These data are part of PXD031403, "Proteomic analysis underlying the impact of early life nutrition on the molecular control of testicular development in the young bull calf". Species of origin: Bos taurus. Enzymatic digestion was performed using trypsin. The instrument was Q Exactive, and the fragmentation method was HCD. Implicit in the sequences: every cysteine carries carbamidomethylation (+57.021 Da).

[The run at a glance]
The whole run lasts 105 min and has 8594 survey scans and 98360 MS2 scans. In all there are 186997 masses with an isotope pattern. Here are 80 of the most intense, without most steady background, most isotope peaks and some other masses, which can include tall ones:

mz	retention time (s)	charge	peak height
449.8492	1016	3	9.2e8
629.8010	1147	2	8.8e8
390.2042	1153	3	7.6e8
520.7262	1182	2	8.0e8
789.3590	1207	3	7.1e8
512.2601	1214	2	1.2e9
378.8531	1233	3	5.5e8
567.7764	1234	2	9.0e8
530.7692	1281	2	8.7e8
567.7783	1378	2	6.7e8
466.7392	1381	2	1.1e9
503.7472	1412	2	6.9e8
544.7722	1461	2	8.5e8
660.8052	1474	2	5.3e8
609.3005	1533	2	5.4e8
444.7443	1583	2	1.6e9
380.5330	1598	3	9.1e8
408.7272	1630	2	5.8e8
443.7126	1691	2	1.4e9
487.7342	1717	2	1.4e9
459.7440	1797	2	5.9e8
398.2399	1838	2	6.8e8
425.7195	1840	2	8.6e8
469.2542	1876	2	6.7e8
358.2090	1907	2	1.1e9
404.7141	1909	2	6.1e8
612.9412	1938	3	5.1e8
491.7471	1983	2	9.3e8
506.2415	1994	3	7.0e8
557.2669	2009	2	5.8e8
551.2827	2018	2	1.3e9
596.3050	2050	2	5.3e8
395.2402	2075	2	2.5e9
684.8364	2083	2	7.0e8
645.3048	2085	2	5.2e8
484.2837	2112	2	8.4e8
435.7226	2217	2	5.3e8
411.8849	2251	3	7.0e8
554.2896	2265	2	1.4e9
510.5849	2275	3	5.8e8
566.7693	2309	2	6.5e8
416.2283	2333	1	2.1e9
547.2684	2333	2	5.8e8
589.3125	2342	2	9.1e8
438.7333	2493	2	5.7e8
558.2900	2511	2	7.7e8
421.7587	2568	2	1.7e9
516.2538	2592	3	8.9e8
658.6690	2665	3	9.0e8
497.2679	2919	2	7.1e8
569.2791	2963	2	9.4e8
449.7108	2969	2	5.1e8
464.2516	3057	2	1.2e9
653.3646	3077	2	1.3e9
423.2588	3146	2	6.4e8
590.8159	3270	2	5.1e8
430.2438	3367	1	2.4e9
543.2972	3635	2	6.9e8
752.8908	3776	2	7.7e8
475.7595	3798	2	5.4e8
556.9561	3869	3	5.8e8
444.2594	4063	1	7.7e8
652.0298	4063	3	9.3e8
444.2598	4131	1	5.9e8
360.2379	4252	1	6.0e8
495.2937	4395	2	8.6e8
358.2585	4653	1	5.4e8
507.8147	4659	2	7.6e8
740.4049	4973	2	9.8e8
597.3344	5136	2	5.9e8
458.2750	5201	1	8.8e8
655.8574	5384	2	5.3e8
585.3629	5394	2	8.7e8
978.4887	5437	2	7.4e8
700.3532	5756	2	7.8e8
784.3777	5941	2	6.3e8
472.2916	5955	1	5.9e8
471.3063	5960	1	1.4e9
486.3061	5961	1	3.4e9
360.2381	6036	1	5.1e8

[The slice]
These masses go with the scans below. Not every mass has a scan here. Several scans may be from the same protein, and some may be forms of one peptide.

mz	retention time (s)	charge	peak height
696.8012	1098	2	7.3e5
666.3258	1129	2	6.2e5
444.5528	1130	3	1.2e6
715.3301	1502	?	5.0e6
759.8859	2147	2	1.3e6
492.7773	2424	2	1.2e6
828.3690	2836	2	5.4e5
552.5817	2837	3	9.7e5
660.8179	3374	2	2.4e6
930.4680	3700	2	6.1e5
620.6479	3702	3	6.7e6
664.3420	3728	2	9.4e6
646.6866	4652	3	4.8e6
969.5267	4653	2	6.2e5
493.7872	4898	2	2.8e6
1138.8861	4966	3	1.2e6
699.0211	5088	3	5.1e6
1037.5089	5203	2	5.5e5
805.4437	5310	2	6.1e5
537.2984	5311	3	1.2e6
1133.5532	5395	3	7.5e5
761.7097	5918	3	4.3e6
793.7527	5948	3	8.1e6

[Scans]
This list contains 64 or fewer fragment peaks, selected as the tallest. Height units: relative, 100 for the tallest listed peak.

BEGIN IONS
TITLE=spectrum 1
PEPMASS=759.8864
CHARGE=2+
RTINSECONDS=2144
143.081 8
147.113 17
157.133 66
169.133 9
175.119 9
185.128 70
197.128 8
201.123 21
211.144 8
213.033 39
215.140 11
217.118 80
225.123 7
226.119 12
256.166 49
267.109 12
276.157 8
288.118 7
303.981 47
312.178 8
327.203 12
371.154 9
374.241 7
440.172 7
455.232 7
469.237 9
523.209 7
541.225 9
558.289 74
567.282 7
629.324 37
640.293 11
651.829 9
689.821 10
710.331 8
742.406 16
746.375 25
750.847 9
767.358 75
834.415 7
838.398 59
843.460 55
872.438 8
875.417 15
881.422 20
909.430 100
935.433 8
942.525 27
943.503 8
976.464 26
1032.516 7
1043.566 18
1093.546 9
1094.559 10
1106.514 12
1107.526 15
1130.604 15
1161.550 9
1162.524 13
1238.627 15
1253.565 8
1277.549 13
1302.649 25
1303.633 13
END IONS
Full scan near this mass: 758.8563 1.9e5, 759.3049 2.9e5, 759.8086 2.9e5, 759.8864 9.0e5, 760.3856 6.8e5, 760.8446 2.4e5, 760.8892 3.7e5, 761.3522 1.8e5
Peak assignments: y5 at 558.29; y8 at 843.46; y6 at 629.32; y9 at 942.53; y10 at 1043.57; y1 at 147.11; y7 at 742.41; y11 at 1130.60; int(APG) at 226.12; b4-H2O at 371.15; y2 at 276.16; b9-H2O at 872.44; b3 at 288.12
Proposed peptide: ADTTSTVTLAPGQEK
P(correct): 0.99
Other candidates: none

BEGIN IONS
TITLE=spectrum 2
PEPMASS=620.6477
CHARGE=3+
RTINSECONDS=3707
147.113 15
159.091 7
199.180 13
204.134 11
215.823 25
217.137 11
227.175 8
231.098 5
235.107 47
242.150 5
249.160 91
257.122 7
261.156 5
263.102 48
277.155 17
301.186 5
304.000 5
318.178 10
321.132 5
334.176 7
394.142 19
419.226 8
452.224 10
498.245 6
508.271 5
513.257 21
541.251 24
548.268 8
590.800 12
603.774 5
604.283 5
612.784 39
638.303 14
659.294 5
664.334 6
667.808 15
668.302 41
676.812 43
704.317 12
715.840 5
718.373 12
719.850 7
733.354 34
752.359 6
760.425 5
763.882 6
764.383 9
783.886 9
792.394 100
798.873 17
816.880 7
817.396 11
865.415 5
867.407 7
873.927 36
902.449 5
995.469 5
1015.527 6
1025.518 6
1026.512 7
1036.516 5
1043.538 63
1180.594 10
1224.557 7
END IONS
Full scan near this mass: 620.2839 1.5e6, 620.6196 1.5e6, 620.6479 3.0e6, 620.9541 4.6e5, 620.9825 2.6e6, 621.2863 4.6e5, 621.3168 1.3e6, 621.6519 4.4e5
Peak assignments: y15^2 at 792.39; a2 at 249.16; y10 at 1043.54; y16^2 at 873.93; b2 at 277.16; y1 at 147.11; y7 at 718.37; y11^2 at 590.80; b7 at 817.40; y2 at 204.13; y3 at 318.18; y11 at 1180.59; y14^2 M+1 at 764.38; y15-NH3^2 at 783.89; y5 at 548.27; int(GAQ) at 257.12; y10-NH3 at 1026.51; y13-NH3^2 at 719.85; b3 at 334.18; y14^2 at 763.88; y10-H2O at 1025.52; y12^2 at 664.33; y16-NH3^2 at 865.42; int(TE) at 231.10
Proposed peptide: LYGAQFHPEVGLTENGK
P(correct): 0.99
Other candidates: none

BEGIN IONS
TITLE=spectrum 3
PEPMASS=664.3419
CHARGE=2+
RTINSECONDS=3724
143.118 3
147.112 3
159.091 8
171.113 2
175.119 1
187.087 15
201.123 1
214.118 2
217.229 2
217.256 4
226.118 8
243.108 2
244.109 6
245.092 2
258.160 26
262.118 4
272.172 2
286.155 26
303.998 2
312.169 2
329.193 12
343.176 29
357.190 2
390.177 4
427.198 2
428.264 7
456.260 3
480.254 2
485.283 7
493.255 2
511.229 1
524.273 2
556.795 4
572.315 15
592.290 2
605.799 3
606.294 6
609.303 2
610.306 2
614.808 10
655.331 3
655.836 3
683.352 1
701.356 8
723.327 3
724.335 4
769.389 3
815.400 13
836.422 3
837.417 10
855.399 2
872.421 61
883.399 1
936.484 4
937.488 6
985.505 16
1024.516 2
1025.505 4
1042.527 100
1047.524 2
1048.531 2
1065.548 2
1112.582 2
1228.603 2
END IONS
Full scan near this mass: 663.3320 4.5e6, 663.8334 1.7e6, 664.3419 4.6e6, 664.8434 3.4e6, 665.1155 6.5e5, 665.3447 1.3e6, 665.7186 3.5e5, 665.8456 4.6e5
Peak assignments: y11 at 1042.53; y9 at 872.42; b3 at 343.18; a2 at 258.16; b2 at 286.16; y10 at 985.51; y6 at 572.32; y8 at 815.40; y3 at 329.19; y12^2 at 614.81; immonium W at 159.09; y7 at 701.36; y5 at 485.28; y4 at 428.26; int(WG) at 244.11; y12-NH3^2 at 606.29; y11-NH3 at 1025.51; precursor-H2O^2 M+1 at 655.84; int(GL-CO) at 143.12; y12-H2O^2 at 605.80; precursor-H2O^2 at 655.33; b4 at 456.26; int(WGL) at 357.19; y3-NH3 at 312.17; y12 at 1228.60; y11-H2O at 1024.52; int(GL) at 171.11; y2 at 272.17; y10^2 at 493.26; int(GVG) at 214.12; y9-NH3 at 855.40; y7-H2O at 683.35; y1 at 175.12; b9-NH3 at 883.40
Proposed peptide: VWGLGNESGVGPR
P(correct): 0.99
Other candidates: none

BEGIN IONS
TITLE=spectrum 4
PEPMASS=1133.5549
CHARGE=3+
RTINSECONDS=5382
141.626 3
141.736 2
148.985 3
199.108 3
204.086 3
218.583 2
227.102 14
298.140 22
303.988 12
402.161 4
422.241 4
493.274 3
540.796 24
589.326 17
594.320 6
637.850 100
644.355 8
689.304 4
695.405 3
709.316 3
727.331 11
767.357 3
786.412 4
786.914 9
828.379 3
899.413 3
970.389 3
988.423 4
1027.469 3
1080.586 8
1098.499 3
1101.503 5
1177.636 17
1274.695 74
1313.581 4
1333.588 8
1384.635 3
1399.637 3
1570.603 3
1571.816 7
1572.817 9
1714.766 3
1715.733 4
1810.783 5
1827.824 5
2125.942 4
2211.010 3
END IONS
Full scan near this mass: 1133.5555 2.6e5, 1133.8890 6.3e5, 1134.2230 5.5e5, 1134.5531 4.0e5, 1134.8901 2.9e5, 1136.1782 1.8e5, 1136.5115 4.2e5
Peak assignments: y12^2 at 637.85; y12 at 1274.70; y10^2 at 540.80; int(PEA) at 298.14; y11^2 at 589.33; y11 at 1177.64; int(PE) at 227.10; b7 at 727.33; y15 M+1 at 1572.82; y6 at 644.36; y10 at 1080.59; y15 at 1571.82; b17-NH3 at 1810.78; b17 at 1827.82; b4 at 402.16; y15^2 at 786.41; b9 at 899.41; b8 at 828.38; b16 at 1714.77; b10 at 1027.47; int(PE-CO) at 199.11; b7-H2O at 709.32
Proposed peptide: SAENPEVTAQQEVDTDLPEAPPPPLEPAVMAR
P(correct): 0.90
Other candidates: none

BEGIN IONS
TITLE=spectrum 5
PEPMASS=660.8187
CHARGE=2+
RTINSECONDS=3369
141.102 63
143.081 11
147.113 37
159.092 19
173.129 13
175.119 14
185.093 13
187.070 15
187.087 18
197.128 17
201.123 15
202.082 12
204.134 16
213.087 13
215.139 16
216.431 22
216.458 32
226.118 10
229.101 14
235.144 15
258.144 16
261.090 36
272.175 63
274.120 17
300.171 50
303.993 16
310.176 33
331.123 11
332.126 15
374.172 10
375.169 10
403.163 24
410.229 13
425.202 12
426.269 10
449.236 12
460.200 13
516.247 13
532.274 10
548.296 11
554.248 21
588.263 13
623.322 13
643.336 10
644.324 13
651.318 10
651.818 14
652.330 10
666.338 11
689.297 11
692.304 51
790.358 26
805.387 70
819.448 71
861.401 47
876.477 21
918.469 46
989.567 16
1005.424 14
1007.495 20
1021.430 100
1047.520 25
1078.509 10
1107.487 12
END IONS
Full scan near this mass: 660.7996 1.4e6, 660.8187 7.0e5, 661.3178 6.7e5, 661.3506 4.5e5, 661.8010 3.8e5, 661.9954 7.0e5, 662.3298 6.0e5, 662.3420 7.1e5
Peak assignments: y7 at 805.39; y6 at 692.30; y8 at 918.47; y1 at 147.11; y9 at 1047.52; b4 at 403.16; b3 at 274.12; y2 at 204.13; int(AME) at 332.13; precursor-H2O^2 at 651.82; b5 at 516.25; b2 at 143.08; int(MEI) at 374.17; y5 at 532.27; a4 at 375.17
Proposed peptide: AAMEIICDNVGK
P(correct): 0.99
Other candidates: none
Further peaks fit a co-eluting peptide: LWCATTYDYK, charge 2, m/z 660.80; its peaks: b2 at 300.17; y2 at 310.18; y3 at 425.20; b3 at 460.20; y4 at 588.26; y6 at 790.36; y7 at 861.40; y8 at 1021.43

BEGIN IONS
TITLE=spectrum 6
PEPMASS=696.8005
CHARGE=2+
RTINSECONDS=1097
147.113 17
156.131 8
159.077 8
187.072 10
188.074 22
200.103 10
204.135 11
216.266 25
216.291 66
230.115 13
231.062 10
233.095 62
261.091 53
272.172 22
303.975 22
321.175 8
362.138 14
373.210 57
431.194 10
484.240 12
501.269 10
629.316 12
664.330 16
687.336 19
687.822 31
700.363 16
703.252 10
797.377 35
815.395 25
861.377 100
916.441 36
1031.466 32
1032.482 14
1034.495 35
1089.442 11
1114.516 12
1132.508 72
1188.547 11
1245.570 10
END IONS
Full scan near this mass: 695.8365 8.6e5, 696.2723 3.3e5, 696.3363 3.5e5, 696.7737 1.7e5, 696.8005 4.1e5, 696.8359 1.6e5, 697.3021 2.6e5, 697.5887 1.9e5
Peak assignments: y10 at 1132.51; a2 at 233.10; y3 at 373.21; b2 at 261.09; y8 at 916.44; y7-H2O at 797.38; y9 at 1031.47; y7 at 815.40; y1 at 147.11; y6 at 700.36; b3 at 362.14; y4-NH3 at 484.24; y10-H2O at 1114.52; int(AQ) at 200.10; int(DA) at 187.07; y4 at 501.27; int(DA-CO) at 159.08
Proposed peptide: METDTDAQQPEK
P(correct): 0.99
Other candidates: none

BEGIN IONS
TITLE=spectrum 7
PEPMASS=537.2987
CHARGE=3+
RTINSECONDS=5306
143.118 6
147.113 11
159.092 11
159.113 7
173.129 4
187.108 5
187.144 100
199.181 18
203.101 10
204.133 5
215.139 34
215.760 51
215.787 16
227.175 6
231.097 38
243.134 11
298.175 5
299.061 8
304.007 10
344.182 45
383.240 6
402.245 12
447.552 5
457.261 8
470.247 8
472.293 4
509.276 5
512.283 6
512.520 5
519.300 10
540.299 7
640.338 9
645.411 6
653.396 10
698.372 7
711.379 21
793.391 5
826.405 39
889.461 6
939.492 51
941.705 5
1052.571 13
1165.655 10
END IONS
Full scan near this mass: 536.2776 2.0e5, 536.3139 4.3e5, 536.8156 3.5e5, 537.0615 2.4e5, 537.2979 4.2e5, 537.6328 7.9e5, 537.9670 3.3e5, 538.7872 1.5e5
Peak assignments: a2 at 187.14; y8 at 939.49; int(LTE) at 344.18; y7 at 826.41; int(TE) at 231.10; b2 at 215.14; y6 at 711.38; int(LI-CO) at 199.18; y9 at 1052.57; int(EL) at 243.13; y1 at 147.11; int(TE-CO) at 203.10; y10 at 1165.66; y5 at 640.34; y8^2 at 470.25; b5-H2O at 540.30; y12^2 at 698.37; y3 at 383.24; int(LI) at 227.18; y4 at 512.28; b3-H2O at 298.18
Proposed peptide: TLTELILDAQEHVK
P(correct): 0.99
Other candidates: none

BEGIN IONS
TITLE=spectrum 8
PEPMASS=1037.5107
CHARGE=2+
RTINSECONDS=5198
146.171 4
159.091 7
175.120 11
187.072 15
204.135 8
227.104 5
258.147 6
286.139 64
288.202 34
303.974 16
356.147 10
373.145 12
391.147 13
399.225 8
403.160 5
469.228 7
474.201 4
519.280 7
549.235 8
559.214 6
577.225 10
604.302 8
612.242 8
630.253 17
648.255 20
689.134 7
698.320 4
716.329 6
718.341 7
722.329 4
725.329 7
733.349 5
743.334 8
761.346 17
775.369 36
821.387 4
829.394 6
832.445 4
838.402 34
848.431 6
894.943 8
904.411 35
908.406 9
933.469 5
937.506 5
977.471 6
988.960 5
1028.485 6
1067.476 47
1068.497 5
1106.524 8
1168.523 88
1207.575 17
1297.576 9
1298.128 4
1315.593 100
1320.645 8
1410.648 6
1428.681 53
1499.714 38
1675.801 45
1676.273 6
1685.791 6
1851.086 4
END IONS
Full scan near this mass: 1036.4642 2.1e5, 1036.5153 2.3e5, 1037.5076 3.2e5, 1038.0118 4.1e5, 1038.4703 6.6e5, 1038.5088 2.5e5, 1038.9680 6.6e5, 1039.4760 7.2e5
Peak assignments: b3 at 286.14; y15 at 1675.80; y15^2 at 838.40; y11 at 1207.58; b2 at 187.07; int(PEE) at 356.15; y12 at 1320.65; y2 at 204.14; b4 at 399.23; y10 at 1106.52; y16^2 at 894.94; int(LPEE) at 469.23; y5 at 519.28; y15-H2O^2 at 829.39; y8 at 848.43; y9 at 977.47; a3 at 258.15
Proposed peptide: GEVLPEEITEESLEESVGK
P(correct): 0.99
Other candidates: none

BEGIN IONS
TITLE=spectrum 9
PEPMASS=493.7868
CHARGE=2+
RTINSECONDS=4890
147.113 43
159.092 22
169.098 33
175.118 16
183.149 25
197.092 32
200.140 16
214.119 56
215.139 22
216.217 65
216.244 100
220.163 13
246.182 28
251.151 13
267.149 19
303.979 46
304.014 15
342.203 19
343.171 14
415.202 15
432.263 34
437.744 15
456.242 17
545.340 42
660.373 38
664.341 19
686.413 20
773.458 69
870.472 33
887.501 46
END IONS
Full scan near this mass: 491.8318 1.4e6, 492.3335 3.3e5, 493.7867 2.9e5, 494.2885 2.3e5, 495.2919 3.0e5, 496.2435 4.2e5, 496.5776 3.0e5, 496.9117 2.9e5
Peak assignments: y6 at 773.46; b2 at 214.12; y7 at 887.50; y1 at 147.11; y4 at 545.34; y5 at 660.37; y3 at 432.26; y7-NH3 at 870.47; b2-NH3 at 197.09; y2 at 246.18; immonium W at 159.09; int(LDL) at 342.20; int(DLW) at 415.20
Proposed peptide: VNLDLWVK
P(correct): 0.99
Other candidates: none

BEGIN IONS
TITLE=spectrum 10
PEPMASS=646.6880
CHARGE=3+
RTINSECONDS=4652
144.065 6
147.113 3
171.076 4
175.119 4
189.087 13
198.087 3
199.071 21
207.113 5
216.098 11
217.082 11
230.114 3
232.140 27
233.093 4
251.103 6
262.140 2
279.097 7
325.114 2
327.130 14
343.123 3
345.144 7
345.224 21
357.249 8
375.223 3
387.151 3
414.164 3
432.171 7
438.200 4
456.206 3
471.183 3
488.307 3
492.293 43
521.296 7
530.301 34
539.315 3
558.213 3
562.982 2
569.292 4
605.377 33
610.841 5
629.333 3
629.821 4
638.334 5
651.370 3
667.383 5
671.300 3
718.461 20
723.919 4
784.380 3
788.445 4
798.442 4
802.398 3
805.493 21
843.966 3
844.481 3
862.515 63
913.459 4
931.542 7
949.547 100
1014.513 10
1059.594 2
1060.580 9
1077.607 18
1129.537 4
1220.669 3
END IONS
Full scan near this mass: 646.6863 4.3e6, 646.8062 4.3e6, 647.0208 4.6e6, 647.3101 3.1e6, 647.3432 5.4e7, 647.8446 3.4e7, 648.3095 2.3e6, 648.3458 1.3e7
Peak assignments: y3 at 357.25; y12^2 at 667.38; a2 at 207.11; y11^2 at 610.84; y13^2 at 723.92; y14^2 at 788.45; y11 at 1220.67; y1 at 147.11; y15-NH3^2 at 843.97
Proposed peptide: FSQELLSNGQLNHLPLK
P(correct): 0.90
Other candidates: none
Further peaks fit a co-eluting peptide: DTQSGSLLFIGR, charge 2, m/z 647.34; its peaks: y1 at 175.12; b2 at 217.08; y2 at 232.14; y3 at 345.22; b4 at 432.17; y4 at 492.29; y5 at 605.38; y6 at 718.46; b8 at 802.40; y7 at 805.49; y8 at 862.52; y9 at 949.55; y10 at 1077.61

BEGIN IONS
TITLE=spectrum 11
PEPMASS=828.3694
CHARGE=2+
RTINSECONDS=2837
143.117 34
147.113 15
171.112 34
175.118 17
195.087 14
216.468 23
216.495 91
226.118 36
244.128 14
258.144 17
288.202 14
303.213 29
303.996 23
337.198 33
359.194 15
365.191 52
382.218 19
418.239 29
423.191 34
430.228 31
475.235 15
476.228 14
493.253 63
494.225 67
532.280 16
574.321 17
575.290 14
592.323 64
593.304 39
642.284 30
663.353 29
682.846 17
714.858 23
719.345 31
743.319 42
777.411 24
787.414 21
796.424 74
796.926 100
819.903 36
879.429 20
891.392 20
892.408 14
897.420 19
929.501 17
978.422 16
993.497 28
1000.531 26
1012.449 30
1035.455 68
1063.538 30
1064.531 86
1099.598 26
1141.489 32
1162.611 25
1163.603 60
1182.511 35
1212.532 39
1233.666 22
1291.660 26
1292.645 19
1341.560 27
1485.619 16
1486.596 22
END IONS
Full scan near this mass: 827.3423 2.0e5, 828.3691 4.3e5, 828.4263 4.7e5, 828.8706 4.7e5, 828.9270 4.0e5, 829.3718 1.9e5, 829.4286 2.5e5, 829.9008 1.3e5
Peak assignments: y9 at 1035.46; y13^2 at 743.32; y10 at 1182.51; a2 at 143.12; b2 at 171.11; y5 at 719.35; y11^2 at 642.28; y2 at 303.21; y3 at 418.24; y7 at 891.39; b3 at 258.14; y13 at 1485.62; y8 at 978.42; y1 at 147.11
Proposed peptide: AVSDTFGSGDWDDRK
P(correct): 0.99
Other candidates: none
Further peaks fit a co-eluting peptide: GLGHQVATDALVAM(ox)EK, charge 2, m/z 828.43; its peaks: b4 at 365.19; y3 at 423.19; b5 at 493.25; y4 at 494.23; b7 at 663.35; y7 at 777.41; b9 at 879.43; y10 at 1064.53; b12 at 1162.61

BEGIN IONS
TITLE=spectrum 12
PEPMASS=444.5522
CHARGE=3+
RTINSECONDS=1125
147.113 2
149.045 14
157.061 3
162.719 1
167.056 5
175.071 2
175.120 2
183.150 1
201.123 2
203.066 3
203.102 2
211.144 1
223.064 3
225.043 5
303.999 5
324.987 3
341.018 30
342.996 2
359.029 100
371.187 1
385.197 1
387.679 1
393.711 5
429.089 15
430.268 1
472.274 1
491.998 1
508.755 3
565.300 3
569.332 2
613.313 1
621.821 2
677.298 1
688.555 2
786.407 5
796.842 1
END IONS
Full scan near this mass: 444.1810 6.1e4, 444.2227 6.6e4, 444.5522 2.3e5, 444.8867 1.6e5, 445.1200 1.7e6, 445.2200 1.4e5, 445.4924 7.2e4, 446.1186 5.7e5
Peak assignments: y6 at 786.41; y6^2 at 393.71; b2 at 203.07; y9^2 at 565.30; y8^2 at 508.76; a2 at 175.07; y1 at 147.11; y6-NH3^2 at 385.20
Proposed peptide: SDITEPEREQK
P(correct): 0.90
Other candidates: none

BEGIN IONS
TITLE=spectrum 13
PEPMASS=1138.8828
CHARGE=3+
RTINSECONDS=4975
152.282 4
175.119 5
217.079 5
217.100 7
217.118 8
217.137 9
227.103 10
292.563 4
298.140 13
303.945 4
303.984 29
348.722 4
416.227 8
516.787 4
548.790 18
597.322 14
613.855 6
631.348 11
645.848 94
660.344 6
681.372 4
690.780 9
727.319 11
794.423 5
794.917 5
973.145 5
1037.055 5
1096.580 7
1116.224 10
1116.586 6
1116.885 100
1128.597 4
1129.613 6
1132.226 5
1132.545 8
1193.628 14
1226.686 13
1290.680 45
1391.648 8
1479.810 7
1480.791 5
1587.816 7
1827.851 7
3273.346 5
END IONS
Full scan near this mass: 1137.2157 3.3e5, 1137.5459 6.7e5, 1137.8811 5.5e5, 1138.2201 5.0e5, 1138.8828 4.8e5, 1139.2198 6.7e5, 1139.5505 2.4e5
Relative to scan 4, the neutral mass is about 15.98 Da heavier. Shared peaks include that scan's b7 and b17. Moved by the same mass, divided by the ion's charge: that scan's y6 to 660.34, y10 to 1096.58, y10^2 to 548.79, y11 to 1193.63, y11^2 to 597.32.
Peak assignments: y12^2 at 645.85; y12 at 1290.68; y10^2 at 548.79; y11 at 1193.63; y11^2 at 597.32; int(PEA) at 298.14; y12-CH4SO at 1226.69; b7 at 727.32; int(PPPPLE) at 631.35; int(PE) at 227.10; y10 at 1096.58; y15 at 1587.82; b17 at 1827.85; y6 at 660.34; int(DT) at 217.08; y1 at 175.12; y15^2 at 794.42; y13^2 at 681.37
Proposed peptide: SAENPEVTAQQEVDTDLPEAPPPPLEPAVM(ox)AR
P(correct): 0.90
Other candidates: none

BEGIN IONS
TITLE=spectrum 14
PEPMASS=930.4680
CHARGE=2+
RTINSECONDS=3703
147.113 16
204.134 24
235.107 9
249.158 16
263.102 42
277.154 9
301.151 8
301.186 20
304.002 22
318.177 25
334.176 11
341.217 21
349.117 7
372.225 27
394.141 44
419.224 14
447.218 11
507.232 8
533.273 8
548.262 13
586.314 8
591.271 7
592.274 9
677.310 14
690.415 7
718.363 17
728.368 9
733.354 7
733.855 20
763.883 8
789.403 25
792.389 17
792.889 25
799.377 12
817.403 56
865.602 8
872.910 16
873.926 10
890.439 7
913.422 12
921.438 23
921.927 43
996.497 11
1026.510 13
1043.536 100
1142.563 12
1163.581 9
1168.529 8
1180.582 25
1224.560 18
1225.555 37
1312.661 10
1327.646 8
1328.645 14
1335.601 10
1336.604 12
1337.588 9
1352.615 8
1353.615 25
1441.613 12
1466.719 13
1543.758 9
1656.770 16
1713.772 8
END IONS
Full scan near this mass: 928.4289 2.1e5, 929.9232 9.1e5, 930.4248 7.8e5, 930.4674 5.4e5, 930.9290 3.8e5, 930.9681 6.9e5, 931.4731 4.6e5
The same neutral mass as scan 2, at another charge and at about the same time. Recurring here: scan 2's y3, y5, y7, y10, y11, y14^2, y15^2 and y16^2.
Peak assignments: y10 at 1043.54; b7 at 817.40; y11 at 1180.58; y3 at 318.18; a7 at 789.40; y15^2 M+1 at 792.89; y2 at 204.13; y15^2 at 792.39; y7 at 718.36; a2 at 249.16; b15 at 1656.77; y1 at 147.11; y10-NH3 at 1026.51; y5 at 548.26; b7-H2O at 799.38; b10 at 1142.56; y4 at 447.22; b3 at 334.18; b12 at 1312.66; y16^2 at 873.93; b2 at 277.15; y11-NH3 at 1163.58; y13^2 at 728.37; b5 at 533.27; y12 at 1327.65; y14^2 at 763.88; y3-NH3 at 301.15
Proposed peptide: LYGAQFHPEVGLTENGK
P(correct): 0.99
Other candidates: none

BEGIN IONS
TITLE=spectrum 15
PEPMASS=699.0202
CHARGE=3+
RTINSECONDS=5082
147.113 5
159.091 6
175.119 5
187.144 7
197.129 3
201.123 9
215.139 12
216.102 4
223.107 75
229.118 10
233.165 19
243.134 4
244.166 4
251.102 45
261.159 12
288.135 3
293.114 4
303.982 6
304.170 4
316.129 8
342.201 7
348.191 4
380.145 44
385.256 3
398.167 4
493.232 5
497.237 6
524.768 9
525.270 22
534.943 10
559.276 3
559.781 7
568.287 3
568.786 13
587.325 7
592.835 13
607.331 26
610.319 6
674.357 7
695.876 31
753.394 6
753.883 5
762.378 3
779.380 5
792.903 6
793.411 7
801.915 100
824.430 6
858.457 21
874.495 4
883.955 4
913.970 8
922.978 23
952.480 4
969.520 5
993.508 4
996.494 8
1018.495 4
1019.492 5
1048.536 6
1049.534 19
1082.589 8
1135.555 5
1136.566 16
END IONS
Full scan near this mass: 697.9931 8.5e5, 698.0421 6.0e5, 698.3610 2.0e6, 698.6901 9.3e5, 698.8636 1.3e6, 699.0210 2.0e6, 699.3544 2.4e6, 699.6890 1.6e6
Peak assignments: no ion series assigned
Proposed peptide: no reliable match

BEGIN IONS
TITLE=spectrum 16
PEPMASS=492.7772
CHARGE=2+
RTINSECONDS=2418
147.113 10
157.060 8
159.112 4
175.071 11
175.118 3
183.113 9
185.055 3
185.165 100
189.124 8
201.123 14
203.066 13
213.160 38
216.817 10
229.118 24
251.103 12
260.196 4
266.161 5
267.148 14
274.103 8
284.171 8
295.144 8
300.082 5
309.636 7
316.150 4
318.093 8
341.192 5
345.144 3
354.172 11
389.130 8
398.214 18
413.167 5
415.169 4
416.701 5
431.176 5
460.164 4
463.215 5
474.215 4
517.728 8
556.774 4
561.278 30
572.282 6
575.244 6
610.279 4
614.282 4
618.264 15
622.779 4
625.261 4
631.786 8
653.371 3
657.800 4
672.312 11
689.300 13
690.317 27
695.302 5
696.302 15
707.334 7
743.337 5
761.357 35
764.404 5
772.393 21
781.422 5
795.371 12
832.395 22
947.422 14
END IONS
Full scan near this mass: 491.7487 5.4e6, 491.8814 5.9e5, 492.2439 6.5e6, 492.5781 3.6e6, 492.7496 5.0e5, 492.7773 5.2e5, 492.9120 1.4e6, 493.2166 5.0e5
Peak assignments: a2 at 185.17; b2 at 213.16; y7 at 772.39; y5 at 572.28; y1 at 175.12
Proposed peptide: VLSLADNPR
P(correct): 0.90
Other candidates: none
Further peaks fit a co-eluting peptide: IVLDSDAAEYGGHK, charge 3, m/z 492.24; its peaks: y1 at 147.11; y2 at 284.17; y3 at 341.19; y4 at 398.21; y5 at 561.28; y6 at 690.32; y7 at 761.36; y8 at 832.40; y9 at 947.42

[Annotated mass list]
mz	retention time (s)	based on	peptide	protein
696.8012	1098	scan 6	METDTDAQQPEK	SMARCC1
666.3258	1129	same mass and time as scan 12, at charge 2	SDITEPEREQK	THOC2
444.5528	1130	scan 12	SDITEPEREQK	THOC2
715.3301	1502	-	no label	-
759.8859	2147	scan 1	ADTTSTVTLAPGQEK	EHMT1
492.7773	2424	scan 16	VLSLADNPR	MRPL37
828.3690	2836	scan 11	AVSDTFGSGDWDDRK	TMBIM1
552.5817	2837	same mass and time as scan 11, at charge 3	AVSDTFGSGDWDDRK	TMBIM1
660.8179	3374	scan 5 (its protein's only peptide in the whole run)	AAMEIICDNVGK	FADD (rests on one peptide)
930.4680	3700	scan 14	LYGAQFHPEVGLTENGK	GMPS
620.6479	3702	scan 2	LYGAQFHPEVGLTENGK	GMPS
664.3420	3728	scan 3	VWGLGNESGVGPR	HSD17B12
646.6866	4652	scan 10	FSQELLSNGQLNHLPLK	UBTF
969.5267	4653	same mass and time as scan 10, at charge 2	FSQELLSNGQLNHLPLK	UBTF
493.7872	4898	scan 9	VNLDLWVK	UBTF
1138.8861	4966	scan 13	SAENPEVTAQQEVDTDLPEAPPPPLEPAVM(ox)AR	CCAR2
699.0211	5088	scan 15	no label	-
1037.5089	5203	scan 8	GEVLPEEITEESLEESVGK	INTS3
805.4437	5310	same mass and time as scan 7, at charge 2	TLTELILDAQEHVK	UBTF
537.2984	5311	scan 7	TLTELILDAQEHVK	UBTF
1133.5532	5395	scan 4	SAENPEVTAQQEVDTDLPEAPPPPLEPAVMAR	CCAR2
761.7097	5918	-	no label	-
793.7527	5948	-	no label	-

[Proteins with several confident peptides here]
- Scans 7, 9 and 10: 3 peptides of Nucleolar transcription factor 1 (UBTF, F1MCZ7). These scans cover residues 84-97, 571-587 and 621-628 of its 757 residues.